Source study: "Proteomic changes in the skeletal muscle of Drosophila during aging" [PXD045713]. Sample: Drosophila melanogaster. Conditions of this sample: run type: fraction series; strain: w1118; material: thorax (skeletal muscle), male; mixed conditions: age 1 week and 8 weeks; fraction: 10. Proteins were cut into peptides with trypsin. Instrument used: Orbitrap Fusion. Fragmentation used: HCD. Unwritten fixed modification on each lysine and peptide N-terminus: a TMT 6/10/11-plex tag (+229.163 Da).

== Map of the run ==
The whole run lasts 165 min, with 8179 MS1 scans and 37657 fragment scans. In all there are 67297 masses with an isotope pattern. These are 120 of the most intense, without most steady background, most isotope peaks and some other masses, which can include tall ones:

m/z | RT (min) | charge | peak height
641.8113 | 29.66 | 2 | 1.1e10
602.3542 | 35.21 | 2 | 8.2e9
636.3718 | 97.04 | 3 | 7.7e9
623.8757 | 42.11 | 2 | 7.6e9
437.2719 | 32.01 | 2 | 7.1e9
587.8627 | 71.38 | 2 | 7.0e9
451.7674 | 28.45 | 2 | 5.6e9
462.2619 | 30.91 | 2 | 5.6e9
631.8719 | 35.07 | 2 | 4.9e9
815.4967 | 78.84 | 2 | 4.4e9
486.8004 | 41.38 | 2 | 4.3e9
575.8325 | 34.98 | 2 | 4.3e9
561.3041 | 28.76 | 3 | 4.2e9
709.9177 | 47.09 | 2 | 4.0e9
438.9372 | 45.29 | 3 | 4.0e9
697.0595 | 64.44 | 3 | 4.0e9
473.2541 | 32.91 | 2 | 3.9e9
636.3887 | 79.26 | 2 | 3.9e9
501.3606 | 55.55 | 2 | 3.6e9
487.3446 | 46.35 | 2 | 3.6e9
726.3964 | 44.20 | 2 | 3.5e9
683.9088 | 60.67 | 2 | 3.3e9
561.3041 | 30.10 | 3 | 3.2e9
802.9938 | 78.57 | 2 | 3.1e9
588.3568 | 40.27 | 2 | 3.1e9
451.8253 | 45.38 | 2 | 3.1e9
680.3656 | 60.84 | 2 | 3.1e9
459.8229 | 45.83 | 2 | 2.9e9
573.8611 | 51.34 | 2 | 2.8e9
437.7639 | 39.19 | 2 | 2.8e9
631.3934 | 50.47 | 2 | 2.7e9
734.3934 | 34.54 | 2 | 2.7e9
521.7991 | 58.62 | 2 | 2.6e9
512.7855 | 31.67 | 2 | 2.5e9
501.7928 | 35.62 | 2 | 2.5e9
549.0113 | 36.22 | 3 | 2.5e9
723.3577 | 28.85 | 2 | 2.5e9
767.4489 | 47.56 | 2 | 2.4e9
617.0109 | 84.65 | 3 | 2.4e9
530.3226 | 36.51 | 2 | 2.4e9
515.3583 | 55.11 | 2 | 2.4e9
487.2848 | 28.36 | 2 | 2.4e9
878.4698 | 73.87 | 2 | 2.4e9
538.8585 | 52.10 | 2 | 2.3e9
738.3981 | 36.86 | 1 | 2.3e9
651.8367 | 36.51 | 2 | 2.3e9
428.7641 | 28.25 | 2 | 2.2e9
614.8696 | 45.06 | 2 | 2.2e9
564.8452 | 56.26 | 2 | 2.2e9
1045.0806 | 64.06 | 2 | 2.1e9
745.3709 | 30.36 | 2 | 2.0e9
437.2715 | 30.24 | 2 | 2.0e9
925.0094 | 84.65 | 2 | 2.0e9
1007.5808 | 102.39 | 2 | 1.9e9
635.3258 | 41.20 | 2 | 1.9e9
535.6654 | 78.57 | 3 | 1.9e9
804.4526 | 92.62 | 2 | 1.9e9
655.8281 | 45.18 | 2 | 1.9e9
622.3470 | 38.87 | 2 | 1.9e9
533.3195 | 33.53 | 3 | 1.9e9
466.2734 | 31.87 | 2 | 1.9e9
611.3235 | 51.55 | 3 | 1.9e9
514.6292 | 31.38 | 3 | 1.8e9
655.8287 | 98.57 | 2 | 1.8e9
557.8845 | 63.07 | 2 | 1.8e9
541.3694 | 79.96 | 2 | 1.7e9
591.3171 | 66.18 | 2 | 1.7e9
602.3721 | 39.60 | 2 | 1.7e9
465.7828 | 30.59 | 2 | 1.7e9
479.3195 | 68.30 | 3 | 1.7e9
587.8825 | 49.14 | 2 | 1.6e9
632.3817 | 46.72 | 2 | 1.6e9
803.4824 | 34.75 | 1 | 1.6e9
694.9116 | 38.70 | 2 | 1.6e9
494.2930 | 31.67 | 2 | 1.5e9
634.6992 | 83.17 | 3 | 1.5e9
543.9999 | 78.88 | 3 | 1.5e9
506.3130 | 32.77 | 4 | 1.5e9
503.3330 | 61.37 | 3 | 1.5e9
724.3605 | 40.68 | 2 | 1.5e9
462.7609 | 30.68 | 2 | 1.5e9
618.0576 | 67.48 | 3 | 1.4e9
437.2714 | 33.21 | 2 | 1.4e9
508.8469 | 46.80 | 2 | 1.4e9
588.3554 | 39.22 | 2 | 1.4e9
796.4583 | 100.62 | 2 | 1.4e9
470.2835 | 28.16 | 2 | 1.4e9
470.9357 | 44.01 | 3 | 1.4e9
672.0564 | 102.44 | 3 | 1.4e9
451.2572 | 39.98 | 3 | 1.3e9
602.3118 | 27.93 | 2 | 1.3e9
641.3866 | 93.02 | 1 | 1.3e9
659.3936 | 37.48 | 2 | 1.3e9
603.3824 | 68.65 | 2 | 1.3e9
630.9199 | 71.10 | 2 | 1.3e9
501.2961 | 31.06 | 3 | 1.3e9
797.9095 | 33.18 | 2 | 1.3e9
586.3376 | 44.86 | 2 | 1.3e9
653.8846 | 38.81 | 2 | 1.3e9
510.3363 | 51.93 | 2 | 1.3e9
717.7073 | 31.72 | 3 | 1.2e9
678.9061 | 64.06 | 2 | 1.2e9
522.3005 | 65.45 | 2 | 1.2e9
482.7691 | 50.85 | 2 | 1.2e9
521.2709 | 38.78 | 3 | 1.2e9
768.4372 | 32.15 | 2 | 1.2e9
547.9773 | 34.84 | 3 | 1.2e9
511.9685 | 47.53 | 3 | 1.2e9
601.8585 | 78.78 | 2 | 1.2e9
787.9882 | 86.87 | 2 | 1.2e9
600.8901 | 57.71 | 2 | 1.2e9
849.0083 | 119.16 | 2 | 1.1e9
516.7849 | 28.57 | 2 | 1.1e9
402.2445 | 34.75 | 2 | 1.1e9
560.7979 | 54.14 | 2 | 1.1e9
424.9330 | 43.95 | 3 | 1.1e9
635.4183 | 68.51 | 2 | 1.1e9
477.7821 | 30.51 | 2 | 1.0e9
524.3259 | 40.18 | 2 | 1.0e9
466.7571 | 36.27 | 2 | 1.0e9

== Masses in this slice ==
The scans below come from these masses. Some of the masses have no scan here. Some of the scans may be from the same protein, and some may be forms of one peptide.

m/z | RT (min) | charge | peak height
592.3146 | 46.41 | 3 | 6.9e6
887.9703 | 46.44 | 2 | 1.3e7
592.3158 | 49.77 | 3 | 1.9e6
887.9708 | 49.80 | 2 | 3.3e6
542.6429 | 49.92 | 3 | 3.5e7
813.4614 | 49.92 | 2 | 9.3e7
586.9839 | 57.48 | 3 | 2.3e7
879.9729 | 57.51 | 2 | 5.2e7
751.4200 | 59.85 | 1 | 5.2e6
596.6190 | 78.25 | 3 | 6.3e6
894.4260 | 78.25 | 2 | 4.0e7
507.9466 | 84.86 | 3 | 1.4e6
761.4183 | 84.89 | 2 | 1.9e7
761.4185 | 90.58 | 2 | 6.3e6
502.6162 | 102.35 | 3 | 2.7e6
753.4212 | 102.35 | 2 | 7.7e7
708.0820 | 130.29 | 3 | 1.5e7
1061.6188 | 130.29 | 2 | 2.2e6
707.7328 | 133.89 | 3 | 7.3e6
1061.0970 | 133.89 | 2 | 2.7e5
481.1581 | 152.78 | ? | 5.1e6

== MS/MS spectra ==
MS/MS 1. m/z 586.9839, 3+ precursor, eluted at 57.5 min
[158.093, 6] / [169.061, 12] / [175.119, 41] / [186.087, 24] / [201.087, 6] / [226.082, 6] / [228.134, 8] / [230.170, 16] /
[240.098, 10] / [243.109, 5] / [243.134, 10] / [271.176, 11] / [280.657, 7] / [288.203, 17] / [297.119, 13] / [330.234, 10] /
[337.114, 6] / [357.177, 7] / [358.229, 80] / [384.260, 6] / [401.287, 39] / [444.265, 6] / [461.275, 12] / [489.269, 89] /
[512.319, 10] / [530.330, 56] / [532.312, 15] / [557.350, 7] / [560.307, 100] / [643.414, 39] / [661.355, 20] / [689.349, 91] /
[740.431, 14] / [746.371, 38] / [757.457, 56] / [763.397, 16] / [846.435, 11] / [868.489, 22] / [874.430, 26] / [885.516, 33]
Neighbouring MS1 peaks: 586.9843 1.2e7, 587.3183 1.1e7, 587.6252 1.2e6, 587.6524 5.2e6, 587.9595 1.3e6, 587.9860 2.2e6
Candidate: QMAEGQQNLELIR
Chance of being right: 99%
From: LYR motif-containing protein 4 homolog (bcn92, O46098)
Annotated peaks: y_1-NH3 (158.093) | y_1 (175.119) | int(GQ) (186.087) | int(AE) (201.087) | int(NL) (228.134) | tag ion (230.170) | int(QN) (243.109) | int(LE) (243.134) | y_2-NH3 (271.176) | y_2 (288.203) | a_1 (330.234) | int(NLE) (357.177) | b_1 (358.229) | y_3-NH3 (384.260) | y_3 (401.287) | a_2 (461.275) | b_2 (489.269) | y_4-H2O (512.319) | y_4 (530.330) | a_3 (532.312) | b_3 (560.307) | y_5 (643.414) | a_4 (661.355) | b_4 (689.349) | y_6-NH3 (740.431) | b_5 (746.371) | y_6 (757.457) | a_6 (846.435) | y_7-NH3 (868.489) | b_6 (874.430) | y_7 (885.516)

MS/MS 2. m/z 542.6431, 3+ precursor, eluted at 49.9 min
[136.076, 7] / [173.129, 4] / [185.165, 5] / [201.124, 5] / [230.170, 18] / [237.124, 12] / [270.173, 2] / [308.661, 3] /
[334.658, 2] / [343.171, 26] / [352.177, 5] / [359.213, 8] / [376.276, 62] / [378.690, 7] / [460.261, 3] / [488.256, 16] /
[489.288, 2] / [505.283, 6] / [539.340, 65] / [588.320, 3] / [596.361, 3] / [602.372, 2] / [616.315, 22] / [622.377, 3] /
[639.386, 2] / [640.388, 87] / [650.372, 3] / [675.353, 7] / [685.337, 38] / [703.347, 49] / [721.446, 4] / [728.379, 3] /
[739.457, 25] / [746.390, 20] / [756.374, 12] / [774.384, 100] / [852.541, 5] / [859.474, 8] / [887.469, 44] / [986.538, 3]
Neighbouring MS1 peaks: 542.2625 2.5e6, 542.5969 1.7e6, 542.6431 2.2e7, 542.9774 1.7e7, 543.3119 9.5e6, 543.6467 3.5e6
Candidate: EEQSALVTYK
Chance of being right: 99%
From: Probable sodium/potassium/calcium exchanger CG1090 (CG1090, Q9VN12)
Annotated peaks: immonium Y (136.076) | int(VT-CO) (173.129) | int(VT) (201.124) | tag ion (230.170) | y_2++ (270.173) | b_1 (359.213) | y_1 (376.276) | a_2 (460.261) | b_2 (488.256) | y_2 (539.340) | a_3 (588.320) | b_3 (616.315) | y_3-H2O (622.377) | y_3 (640.388) | a_4 (675.353) | b_4-H2O (685.337) | b_4 (703.347) | y_4-H2O (721.446) | y_4 (739.457) | a_5 (746.390) | b_5-H2O (756.374) | b_5 (774.384) | y_5 (852.541) | a_6 (859.474) | b_6 (887.469) | b_7 (986.538)

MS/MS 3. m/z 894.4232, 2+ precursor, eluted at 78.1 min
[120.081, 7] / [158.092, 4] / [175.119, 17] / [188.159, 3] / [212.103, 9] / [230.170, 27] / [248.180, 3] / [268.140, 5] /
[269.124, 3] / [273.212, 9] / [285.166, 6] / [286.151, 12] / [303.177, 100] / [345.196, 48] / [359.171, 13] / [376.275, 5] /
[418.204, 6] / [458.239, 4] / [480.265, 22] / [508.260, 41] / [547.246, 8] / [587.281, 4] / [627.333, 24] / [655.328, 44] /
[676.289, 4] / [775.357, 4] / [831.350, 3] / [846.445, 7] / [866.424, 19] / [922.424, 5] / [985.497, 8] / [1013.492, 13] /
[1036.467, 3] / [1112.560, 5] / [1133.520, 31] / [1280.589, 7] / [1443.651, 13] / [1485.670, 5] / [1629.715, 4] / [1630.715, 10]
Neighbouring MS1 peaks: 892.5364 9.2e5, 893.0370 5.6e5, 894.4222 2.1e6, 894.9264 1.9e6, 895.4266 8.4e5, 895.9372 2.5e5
Candidate: DYFPNFVEEDQR
Chance of being right: 99%
From: Contactin (Cont, Q9VN14)
Annotated peaks: immonium F (120.081) | y_1-NH3 (158.092) | y_1 (175.119) | int(PN) (212.103) | tag ion (230.170) | y_2-H2O (285.166) | y_2-NH3 (286.151) | y_2 (303.177) | b_1 (345.196) | int(FPN) (359.171) | y_3 (418.204) | int(PNFV) (458.239) | a_2 (480.265) | b_2 (508.260) | y_4 (547.246) | int(PNFVE) (587.281) | a_3 (627.333) | b_3 (655.328) | y_5 (676.289) | y_6 (775.357) | b_5 (866.424) | y_7 (922.424) | a_6 (985.497) | b_6 (1013.492) | y_8 (1036.467) | b_7 (1112.560) | y_9 (1133.520) | y_10 (1280.589) | y_11 (1443.651) | b_10 (1485.670)

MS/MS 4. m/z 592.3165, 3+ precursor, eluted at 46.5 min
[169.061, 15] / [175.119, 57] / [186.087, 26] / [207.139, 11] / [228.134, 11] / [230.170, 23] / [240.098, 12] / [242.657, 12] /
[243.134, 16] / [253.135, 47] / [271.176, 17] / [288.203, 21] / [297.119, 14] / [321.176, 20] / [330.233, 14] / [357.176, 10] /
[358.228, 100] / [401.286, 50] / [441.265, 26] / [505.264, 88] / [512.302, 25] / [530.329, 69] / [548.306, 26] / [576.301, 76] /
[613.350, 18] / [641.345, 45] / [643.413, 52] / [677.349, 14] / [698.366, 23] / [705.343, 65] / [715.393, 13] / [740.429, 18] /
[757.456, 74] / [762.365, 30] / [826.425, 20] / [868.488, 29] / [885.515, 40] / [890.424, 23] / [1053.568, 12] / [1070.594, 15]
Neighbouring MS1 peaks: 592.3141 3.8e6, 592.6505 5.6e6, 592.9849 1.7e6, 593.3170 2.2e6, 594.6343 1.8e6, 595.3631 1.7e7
Compared with scan 1, this peptide measures about 16.00 Da heavier. Recurring here: scan 1's b_1, y_1, y_2, y_3, y_4, y_5, y_6 and y_7. Shifted by that mass: scan 1's b_2 to 505.264, b_3 to 576.301, b_4 to 705.343, b_5 to 762.365, b_6 to 890.424.
Candidate: QM[Oxidation]AEGQQNLELIR
Chance of being right: 99%
From: LYR motif-containing protein 4 homolog (bcn92, O46098)
Annotated peaks: y_1 (175.119) | int(GQ) (186.087) | int(NL) (228.134) | tag ion (230.170) | int(LE) (243.134) | y_2-NH3 (271.176) | y_2 (288.203) | a_1 (330.233) | int(NLE) (357.176) | b_1 (358.228) | y_3 (401.286) | b_2-CH4SO (441.265) | b_2 (505.264) | b_3-CH4SO (512.302) | y_4 (530.329) | a_3 (548.306) | b_3 (576.301) | b_4-CH4SO (641.345) | y_5 (643.413) | a_4 (677.349) | b_5-CH4SO (698.366) | b_4 (705.343) | y_6-NH3 (740.429) | y_6 (757.456) | b_5 (762.365) | b_6-CH4SO (826.425) | y_7-NH3 (868.488) | y_7 (885.515) | b_6 (890.424) | y_9-NH3 (1053.568) | y_9 (1070.594)

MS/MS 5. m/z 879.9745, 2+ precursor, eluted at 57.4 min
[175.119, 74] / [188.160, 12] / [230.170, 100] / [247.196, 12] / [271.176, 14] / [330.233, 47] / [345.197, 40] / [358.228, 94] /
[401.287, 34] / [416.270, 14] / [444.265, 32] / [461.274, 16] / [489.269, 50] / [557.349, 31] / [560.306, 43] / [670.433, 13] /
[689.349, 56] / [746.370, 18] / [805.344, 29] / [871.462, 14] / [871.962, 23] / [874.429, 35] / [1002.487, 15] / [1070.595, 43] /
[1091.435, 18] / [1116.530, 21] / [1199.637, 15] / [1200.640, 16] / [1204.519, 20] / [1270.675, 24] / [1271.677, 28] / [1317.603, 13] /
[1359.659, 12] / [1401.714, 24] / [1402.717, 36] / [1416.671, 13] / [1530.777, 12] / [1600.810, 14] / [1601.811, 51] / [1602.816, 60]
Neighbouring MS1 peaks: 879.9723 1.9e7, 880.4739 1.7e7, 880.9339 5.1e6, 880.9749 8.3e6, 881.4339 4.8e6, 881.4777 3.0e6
Same neutral mass as scan 1, in a different charge state and at about the same time. Shared peaks include that scan's b_1, b_2, b_3, b_4, b_5, b_6, y_1 and y_3.
Candidate: QMAEGQQNLELIR
Chance of being right: 99%
From: LYR motif-containing protein 4 homolog (bcn92, O46098)
Annotated peaks: y_1 (175.119) | tag ion (230.170) | y_2-NH3 (271.176) | a_1 (330.233) | b_1 (358.228) | y_3 (401.287) | a_2 (461.274) | b_2 (489.269) | b_3 (560.306) | b_4 (689.349) | b_5 (746.370) | p-NH3++ (871.462) | p-NH3++ 13C (871.962) | b_6 (874.429) | b_7 (1002.487) | y_9 (1070.595) | b_8 (1116.530) | y_10 (1199.637) | y_10 13C (1200.640) | y_11 (1270.675) | y_11 13C (1271.677) | y_12 (1401.714) | y_12 13C (1402.717)

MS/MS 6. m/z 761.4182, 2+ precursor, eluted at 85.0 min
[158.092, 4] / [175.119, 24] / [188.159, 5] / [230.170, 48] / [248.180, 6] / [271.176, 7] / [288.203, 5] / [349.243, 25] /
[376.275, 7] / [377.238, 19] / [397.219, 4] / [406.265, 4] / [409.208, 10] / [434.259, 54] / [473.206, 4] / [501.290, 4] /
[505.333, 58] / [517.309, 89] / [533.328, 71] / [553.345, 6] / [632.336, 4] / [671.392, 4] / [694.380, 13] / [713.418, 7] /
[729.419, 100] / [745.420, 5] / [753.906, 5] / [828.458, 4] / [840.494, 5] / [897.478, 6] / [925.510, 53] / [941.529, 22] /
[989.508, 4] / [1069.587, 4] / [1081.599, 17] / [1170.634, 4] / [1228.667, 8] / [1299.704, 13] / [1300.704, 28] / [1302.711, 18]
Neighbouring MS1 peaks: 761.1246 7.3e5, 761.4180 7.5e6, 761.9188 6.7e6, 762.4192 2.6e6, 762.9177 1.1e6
Candidate: FGVPM[Oxidation]LDAGTIR
Chance of being right: 99%
From: LP03547p (Srlp, Q9VG69)
Annotated peaks: y_1-NH3 (158.092) | y_1 (175.119) | tag ion (230.170) | y_2-NH3 (271.176) | y_2 (288.203) | a_1 (349.243) | b_1 (377.238) | a_2 (406.265) | b_2 (434.259) | int(PM[Oxidation]LD) (473.206) | a_3 (505.333) | y_5 (517.309) | b_3 (533.328) | y_6 (632.336) | b_5-CH4SO (713.418) | p-CH4SO++ (729.419) | y_7 (745.420) | y_8-CH4SO (828.458) | y_9-CH4SO (925.510) | b_7-CH4SO (941.529) | y_9 (989.508) | b_9-CH4SO (1069.587) | y_11-CH4SO (1081.599) | b_10-CH4SO (1170.634)

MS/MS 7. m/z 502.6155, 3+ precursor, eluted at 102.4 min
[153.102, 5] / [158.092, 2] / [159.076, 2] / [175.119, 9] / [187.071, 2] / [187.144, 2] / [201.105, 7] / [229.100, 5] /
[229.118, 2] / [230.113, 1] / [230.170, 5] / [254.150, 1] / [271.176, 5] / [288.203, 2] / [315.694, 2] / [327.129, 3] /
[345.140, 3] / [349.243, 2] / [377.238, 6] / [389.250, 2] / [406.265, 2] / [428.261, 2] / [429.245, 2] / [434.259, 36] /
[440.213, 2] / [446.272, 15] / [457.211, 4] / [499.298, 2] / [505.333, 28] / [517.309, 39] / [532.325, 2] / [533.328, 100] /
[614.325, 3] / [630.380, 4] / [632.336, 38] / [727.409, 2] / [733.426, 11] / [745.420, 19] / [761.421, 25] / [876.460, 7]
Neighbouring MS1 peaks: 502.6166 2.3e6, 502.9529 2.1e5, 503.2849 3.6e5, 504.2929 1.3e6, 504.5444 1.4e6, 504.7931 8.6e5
Relative to scan 6, this peptide measures about 16.00 Da lighter. Shared peaks include scan 6's b_1, b_2, b_3, y_1, y_2, y_5, y_6 and y_7.
Candidate: FGVPMLDAGTIR
Chance of being right: 99%
From: LP03547p (Srlp, Q9VG69)
Annotated peaks: y_1-NH3 (158.092) | int(GT) (159.076) | y_1 (175.119) | int(DA) (187.071) | int(PM-CO) (201.105) | int(PM) (229.100) | int(LD) (229.118) | int(AGT) (230.113) | tag ion (230.170) | int(GVP) (254.150) | y_2-NH3 (271.176) | y_2 (288.203) | int(DAGT) (345.140) | a_1 (349.243) | b_1 (377.238) | y_3 (389.250) | a_2 (406.265) | y_4-H2O (428.261) | y_4-NH3 (429.245) | b_2 (434.259) | y_4 (446.272) | int(PMLD) (457.211) | y_5-H2O (499.298) | a_3 (505.333) | y_5 (517.309) | b_3 (533.328) | y_6-H2O (614.325) | b_4 (630.380) | y_6 (632.336) | y_7-H2O (727.409) | a_5 (733.426) | y_7 (745.420) | b_5 (761.421) | y_8 (876.460)

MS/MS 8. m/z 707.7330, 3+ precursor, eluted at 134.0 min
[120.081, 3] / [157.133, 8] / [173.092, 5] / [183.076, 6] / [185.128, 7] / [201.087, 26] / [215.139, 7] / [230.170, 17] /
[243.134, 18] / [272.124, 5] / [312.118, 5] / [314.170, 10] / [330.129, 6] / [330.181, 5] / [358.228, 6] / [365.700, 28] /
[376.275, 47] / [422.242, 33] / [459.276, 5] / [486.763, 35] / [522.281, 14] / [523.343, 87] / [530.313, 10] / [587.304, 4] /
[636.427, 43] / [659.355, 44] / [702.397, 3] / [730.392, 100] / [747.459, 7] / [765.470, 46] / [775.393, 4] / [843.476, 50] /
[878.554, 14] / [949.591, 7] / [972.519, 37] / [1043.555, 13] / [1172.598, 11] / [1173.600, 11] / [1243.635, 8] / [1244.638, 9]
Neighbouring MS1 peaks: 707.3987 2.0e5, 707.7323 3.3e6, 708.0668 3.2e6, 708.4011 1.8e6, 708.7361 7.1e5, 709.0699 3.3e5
Candidate: QTAEALEAEAIEIFK
Chance of being right: 99%
From: Glucosidase 2 subunit beta (GCS2beta, Q9VJD1)
Annotated peaks: immonium F (120.081) | int(AL-CO) (157.133) | int(TA) (173.092) | int(AE-H2O) (183.076) | int(AL) (185.128) | int(AE) (201.087) | int(LE-CO) (215.139) | tag ion (230.170) | int(LE) (243.134) | int(AEA) (272.124) | int(EAE-H2O) (312.118) | int(EAL) (314.170) | int(EAE) (330.129) | b_1 (358.228) | y_1 (376.275) | b_2 (459.276) | y_2 (523.343) | b_3 (530.313) | y_3 (636.427) | b_4 (659.355) | a_5 (702.397) | b_5 (730.392) | y_4-H2O (747.459) | y_4 (765.470) | b_6 (843.476) | y_5 (878.554) | y_6 (949.591) | b_7 (972.519) | b_8 (1043.555) | b_9 (1172.598) | b_9 13C (1173.600) | b_10 (1243.635) | b_10 13C (1244.638)

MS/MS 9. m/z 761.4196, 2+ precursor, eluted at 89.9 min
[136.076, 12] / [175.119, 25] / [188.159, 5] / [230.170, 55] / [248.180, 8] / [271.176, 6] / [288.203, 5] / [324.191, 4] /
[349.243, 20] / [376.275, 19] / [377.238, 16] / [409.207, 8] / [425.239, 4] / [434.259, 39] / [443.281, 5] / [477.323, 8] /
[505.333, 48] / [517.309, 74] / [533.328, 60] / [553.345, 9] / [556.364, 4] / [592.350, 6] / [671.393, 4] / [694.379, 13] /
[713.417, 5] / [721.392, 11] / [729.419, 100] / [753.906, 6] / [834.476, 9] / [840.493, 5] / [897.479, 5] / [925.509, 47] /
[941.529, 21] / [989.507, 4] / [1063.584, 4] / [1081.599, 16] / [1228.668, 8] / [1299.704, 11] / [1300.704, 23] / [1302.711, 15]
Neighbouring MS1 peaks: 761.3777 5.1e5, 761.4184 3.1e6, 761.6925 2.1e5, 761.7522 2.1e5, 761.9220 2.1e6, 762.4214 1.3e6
The same precursor as scan 6, but 5 min later. Recurring here: scan 6's b_1, b_2, b_3, y_1, y_2, y_5 and y_9.
Candidate: FGVPM[Oxidation]LDAGTIR
Chance of being right: 99%
From: LP03547p (Srlp, Q9VG69)
Annotated peaks: y_1 (175.119) | tag ion (230.170) | y_2-NH3 (271.176) | y_2 (288.203) | a_1 (349.243) | b_1 (377.238) | b_2 (434.259) | a_3 (505.333) | y_5 (517.309) | b_3 (533.328) | b_5-CH4SO (713.417) | p-CH4SO++ (729.419) | y_9-CH4SO (925.509) | b_7-CH4SO (941.529) | y_9 (989.507) | y_11-CH4SO (1081.599)

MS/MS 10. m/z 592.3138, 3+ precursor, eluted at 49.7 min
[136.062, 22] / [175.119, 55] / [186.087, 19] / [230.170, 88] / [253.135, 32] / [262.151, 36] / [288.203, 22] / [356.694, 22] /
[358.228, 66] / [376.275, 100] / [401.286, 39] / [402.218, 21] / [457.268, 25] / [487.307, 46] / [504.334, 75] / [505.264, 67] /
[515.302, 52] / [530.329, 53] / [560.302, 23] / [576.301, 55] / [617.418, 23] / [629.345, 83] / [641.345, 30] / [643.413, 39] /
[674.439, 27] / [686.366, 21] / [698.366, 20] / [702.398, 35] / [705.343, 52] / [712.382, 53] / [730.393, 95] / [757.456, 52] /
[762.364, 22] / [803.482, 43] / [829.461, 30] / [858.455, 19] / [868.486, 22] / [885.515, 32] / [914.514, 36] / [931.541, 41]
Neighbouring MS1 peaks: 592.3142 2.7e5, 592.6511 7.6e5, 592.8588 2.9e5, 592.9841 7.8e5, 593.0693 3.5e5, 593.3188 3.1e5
Same precursor as scan 4, but 3 min later. Recurring here: that scan's b_5, y_1, y_2, y_3, y_4, y_5, y_6 and y_7.
Candidate: QM[Oxidation]AEGQQNLELIR
Chance of being right: 99%
From: LYR motif-containing protein 4 homolog (bcn92, O46098)
Annotated peaks: y_1 (175.119) | tag ion (230.170) | y_2 (288.203) | b_1 (358.228) | y_3 (401.286) | b_2 (505.264) | y_4 (530.329) | b_3 (576.301) | b_4-CH4SO (641.345) | y_5 (643.413) | b_5-CH4SO (698.366) | b_4 (705.343) | y_6 (757.456) | b_5 (762.364) | y_7-NH3 (868.486) | y_7 (885.515)

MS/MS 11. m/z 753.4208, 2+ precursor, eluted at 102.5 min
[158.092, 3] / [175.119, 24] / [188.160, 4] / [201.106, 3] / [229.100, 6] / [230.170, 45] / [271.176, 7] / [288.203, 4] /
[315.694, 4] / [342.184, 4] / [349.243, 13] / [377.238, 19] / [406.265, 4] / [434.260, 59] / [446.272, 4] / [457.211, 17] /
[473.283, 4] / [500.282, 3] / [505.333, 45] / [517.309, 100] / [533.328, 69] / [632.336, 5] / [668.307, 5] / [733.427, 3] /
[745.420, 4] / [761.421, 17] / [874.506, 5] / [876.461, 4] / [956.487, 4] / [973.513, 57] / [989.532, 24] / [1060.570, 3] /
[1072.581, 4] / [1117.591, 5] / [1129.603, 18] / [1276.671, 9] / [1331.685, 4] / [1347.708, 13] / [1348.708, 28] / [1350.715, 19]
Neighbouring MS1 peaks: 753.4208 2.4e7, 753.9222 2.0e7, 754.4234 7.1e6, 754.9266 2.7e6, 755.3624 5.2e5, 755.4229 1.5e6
The same neutral mass as scan 7, in a different charge state and at about the same time. Shared peaks include that scan's b_5, y_1, y_2, y_4, y_5, y_6, y_7 and y_8.
Candidate: FGVPMLDAGTIR
Chance of being right: 99%
From: LP03547p (Srlp, Q9VG69)
Annotated peaks: y_1-NH3 (158.092) | y_1 (175.119) | int(PM-CO) (201.106) | int(PM) (229.100) | tag ion (230.170) | y_2-NH3 (271.176) | y_2 (288.203) | int(PML) (342.184) | a_1 (349.243) | b_1 (377.238) | a_2 (406.265) | b_2 (434.260) | y_4 (446.272) | int(PMLD) (457.211) | y_5-NH3 (500.282) | a_3 (505.333) | y_5 (517.309) | b_3 (533.328) | y_6 (632.336) | a_5 (733.427) | y_7 (745.420) | b_5 (761.421) | b_6 (874.506) | y_8 (876.461) | y_9-NH3 (956.487) | y_9 (973.513) | b_7 (989.532) | b_8 (1060.570) | y_10 (1072.581) | b_9 (1117.591) | y_11 (1129.603)

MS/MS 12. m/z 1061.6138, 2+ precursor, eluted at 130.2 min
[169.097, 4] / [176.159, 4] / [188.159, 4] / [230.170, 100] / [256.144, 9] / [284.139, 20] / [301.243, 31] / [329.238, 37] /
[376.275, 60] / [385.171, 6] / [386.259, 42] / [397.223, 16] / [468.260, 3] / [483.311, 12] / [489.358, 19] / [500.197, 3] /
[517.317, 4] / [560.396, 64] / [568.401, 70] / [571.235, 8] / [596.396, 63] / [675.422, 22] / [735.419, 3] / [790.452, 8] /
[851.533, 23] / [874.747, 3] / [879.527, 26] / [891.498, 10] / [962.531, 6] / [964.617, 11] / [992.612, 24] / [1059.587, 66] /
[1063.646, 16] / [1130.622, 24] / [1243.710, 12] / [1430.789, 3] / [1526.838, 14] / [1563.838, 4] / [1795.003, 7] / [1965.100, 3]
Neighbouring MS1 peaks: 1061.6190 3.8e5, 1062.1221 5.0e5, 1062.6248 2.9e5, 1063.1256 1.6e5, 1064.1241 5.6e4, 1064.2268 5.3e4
Candidate: VGPLPWLAPATDDAIK
Chance of being right: 90%
From: Ferrochelatase, mitochondrial (FeCh, Q9V9S8)
Annotated peaks: int(AP) (169.097) | tag ion (230.170) | int(PW-CO) (256.144) | int(PW) (284.139) | a_1 (301.243) | b_1 (329.238) | y_1 (376.275) | int(PATD) (385.171) | b_2 (386.259) | int(LPW) (397.223) | int(PWLA) (468.260) | b_3 (483.311) | y_2 (489.358) | int(PATDD) (500.197) | y_3 (560.396) | a_4 (568.401) | int(PATDDA) (571.235) | b_4 (596.396) | y_4 (675.422) | y_5 (790.452) | a_6 (851.533) | b_6 (879.527) | y_6 (891.498) | y_7 (962.531) | a_7 (964.617) | b_7 (992.612) | y_8 (1059.587) | b_8 (1063.646) | y_9 (1130.622) | y_10 (1243.710) | y_12 (1526.838)

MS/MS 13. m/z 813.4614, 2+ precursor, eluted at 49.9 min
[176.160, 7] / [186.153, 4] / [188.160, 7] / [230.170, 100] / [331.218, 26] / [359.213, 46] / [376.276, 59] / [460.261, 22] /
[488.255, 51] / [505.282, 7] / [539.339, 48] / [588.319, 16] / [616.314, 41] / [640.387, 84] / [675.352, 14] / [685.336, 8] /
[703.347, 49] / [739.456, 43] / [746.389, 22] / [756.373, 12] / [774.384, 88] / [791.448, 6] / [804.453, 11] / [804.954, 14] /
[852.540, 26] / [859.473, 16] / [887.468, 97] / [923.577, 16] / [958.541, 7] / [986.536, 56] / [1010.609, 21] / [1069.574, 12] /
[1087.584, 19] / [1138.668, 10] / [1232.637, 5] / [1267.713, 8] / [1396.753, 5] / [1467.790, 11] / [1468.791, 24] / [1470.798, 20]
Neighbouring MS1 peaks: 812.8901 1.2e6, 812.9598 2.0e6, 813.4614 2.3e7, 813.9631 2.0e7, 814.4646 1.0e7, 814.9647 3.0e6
The same neutral mass as scan 2, at another charge and at about the same time. Recurring here: scan 2's b_5, b_6, b_7, y_1, y_2, y_3, y_4 and y_5.
Candidate: EEQSALVTYK
Chance of being right: 99%
From: Probable sodium/potassium/calcium exchanger CG1090 (CG1090, Q9VN12)
Annotated peaks: tag ion (230.170) | a_1 (331.218) | b_1 (359.213) | y_1 (376.276) | a_2 (460.261) | b_2 (488.255) | y_2 (539.339) | a_3 (588.319) | b_3 (616.314) | y_3 (640.387) | a_4 (675.352) | b_4-H2O (685.336) | b_4 (703.347) | y_4 (739.456) | a_5 (746.389) | b_5-H2O (756.373) | b_5 (774.384) | p-H2O++ (804.453) | p-NH3++ (804.954) | y_5 (852.540) | a_6 (859.473) | b_6 (887.468) | y_6 (923.577) | a_7 (958.541) | b_7 (986.536) | y_7 (1010.609) | b_8-H2O (1069.574) | b_8 (1087.584) | y_8 (1138.668) | b_9-H2O (1232.637) | y_9 (1267.713)

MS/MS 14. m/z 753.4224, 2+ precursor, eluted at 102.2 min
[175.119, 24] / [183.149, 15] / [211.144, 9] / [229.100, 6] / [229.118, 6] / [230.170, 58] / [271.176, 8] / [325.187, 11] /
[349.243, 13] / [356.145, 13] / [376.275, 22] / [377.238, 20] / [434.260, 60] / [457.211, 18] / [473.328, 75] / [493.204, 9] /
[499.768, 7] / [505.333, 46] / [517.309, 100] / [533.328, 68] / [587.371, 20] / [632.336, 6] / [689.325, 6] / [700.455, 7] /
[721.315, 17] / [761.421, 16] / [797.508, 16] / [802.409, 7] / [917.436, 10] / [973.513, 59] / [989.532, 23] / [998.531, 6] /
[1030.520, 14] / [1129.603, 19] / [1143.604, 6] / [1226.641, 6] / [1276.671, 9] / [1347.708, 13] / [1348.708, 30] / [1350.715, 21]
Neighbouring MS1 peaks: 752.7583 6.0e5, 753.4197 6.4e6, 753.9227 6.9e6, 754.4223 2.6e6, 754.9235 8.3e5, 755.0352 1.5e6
The same precursor as scan 11 and at about the same time. Recurring here: that scan's b_3, b_5, b_7, y_1, y_5, y_6, y_9 and y_11.
Candidate: FGVPMLDAGTIR
Chance of being right: 99%
From: LP03547p (Srlp, Q9VG69)
Annotated peaks: y_1 (175.119) | int(PM) (229.100) | int(LD) (229.118) | tag ion (230.170) | y_2-NH3 (271.176) | a_1 (349.243) | b_1 (377.238) | b_2 (434.260) | int(PMLD) (457.211) | a_3 (505.333) | y_5 (517.309) | b_3 (533.328) | y_6 (632.336) | b_5 (761.421) | y_9 (973.513) | b_7 (989.532) | y_11 (1129.603)

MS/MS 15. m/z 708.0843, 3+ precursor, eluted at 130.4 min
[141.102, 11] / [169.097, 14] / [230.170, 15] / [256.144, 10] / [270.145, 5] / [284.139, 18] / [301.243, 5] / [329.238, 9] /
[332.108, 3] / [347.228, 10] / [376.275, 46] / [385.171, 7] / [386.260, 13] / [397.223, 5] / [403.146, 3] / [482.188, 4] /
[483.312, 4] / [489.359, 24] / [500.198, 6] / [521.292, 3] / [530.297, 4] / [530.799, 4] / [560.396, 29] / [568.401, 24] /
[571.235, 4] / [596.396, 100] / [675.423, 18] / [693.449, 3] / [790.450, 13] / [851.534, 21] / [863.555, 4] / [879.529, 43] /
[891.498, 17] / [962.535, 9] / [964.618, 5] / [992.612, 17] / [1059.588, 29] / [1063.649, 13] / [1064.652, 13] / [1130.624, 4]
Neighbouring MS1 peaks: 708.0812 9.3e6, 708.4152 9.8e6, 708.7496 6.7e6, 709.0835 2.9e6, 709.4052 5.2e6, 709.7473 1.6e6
The same neutral mass as scan 12, at another charge and at about the same time. Shared peaks include scan 12's y_2, y_3, y_4, y_5, y_6, y_7, y_8 and y_9.
Candidate: VGPLPWLAPATDDAIK
Chance of being right: 99%
From: Ferrochelatase, mitochondrial (FeCh, Q9V9S8)
Annotated peaks: int(AP-CO) (141.102) | int(AP) (169.097) | tag ion (230.170) | int(PW-CO) (256.144) | int(PAT) (270.145) | int(PW) (284.139) | a_1 (301.243) | b_1 (329.238) | int(TDD) (332.108) | y_1 (376.275) | int(PATD) (385.171) | b_2 (386.260) | int(LPW) (397.223) | int(ATDD) (403.146) | b_3 (483.312) | y_2 (489.359) | int(PATDD) (500.198) | y_8-H2O++ (521.292) | y_8++ (530.297) | y_8++ 13C (530.799) | y_3 (560.396) | a_4 (568.401) | int(PATDDA) (571.235) | b_4 (596.396) | y_4 (675.423) | b_5 (693.449) | y_5 (790.450) | a_6 (851.534) | b_6 (879.529) | y_6 (891.498) | y_7 (962.535) | a_7 (964.618) | b_7 (992.612) | y_8 (1059.588) | b_8 (1063.649) | b_8 13C (1064.652) | y_9 (1130.624)

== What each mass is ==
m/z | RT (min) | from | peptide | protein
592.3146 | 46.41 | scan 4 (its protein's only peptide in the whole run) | QM[Oxidation]AEGQQNLELIR | bcn92 (rests on one peptide)
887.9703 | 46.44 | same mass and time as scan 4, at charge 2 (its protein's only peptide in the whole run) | QM[Oxidation]AEGQQNLELIR | bcn92 (rests on one peptide)
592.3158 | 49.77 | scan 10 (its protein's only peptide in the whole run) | QM[Oxidation]AEGQQNLELIR | bcn92 (rests on one peptide)
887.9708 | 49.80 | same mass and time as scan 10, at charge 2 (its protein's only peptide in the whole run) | QM[Oxidation]AEGQQNLELIR | bcn92 (rests on one peptide)
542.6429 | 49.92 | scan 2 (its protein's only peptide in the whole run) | EEQSALVTYK | CG1090 (rests on one peptide)
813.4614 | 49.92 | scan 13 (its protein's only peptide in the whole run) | EEQSALVTYK | CG1090 (rests on one peptide)
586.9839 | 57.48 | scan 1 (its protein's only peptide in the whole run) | QMAEGQQNLELIR | bcn92 (rests on one peptide)
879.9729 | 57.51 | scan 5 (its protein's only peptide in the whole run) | QMAEGQQNLELIR | bcn92 (rests on one peptide)
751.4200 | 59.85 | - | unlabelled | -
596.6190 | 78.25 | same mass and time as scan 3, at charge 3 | DYFPNFVEEDQR | Cont
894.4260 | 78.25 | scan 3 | DYFPNFVEEDQR | Cont
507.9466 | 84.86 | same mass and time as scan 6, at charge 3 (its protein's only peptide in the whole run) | FGVPM[Oxidation]LDAGTIR | Srlp (rests on one peptide)
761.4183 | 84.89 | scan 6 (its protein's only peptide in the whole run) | FGVPM[Oxidation]LDAGTIR | Srlp (rests on one peptide)
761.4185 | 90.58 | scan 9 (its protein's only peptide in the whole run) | FGVPM[Oxidation]LDAGTIR | Srlp (rests on one peptide)
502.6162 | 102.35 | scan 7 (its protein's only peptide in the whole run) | FGVPMLDAGTIR | Srlp (rests on one peptide)
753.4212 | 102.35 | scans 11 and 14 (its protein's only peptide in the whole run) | FGVPMLDAGTIR | Srlp (rests on one peptide)
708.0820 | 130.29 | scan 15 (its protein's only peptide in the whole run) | VGPLPWLAPATDDAIK | FeCh (rests on one peptide)
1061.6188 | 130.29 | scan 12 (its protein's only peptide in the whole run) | VGPLPWLAPATDDAIK | FeCh (rests on one peptide)
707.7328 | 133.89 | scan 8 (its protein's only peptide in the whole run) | QTAEALEAEAIEIFK | GCS2beta (rests on one peptide)
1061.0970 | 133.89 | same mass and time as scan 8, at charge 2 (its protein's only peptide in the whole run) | QTAEALEAEAIEIFK | GCS2beta (rests on one peptide)
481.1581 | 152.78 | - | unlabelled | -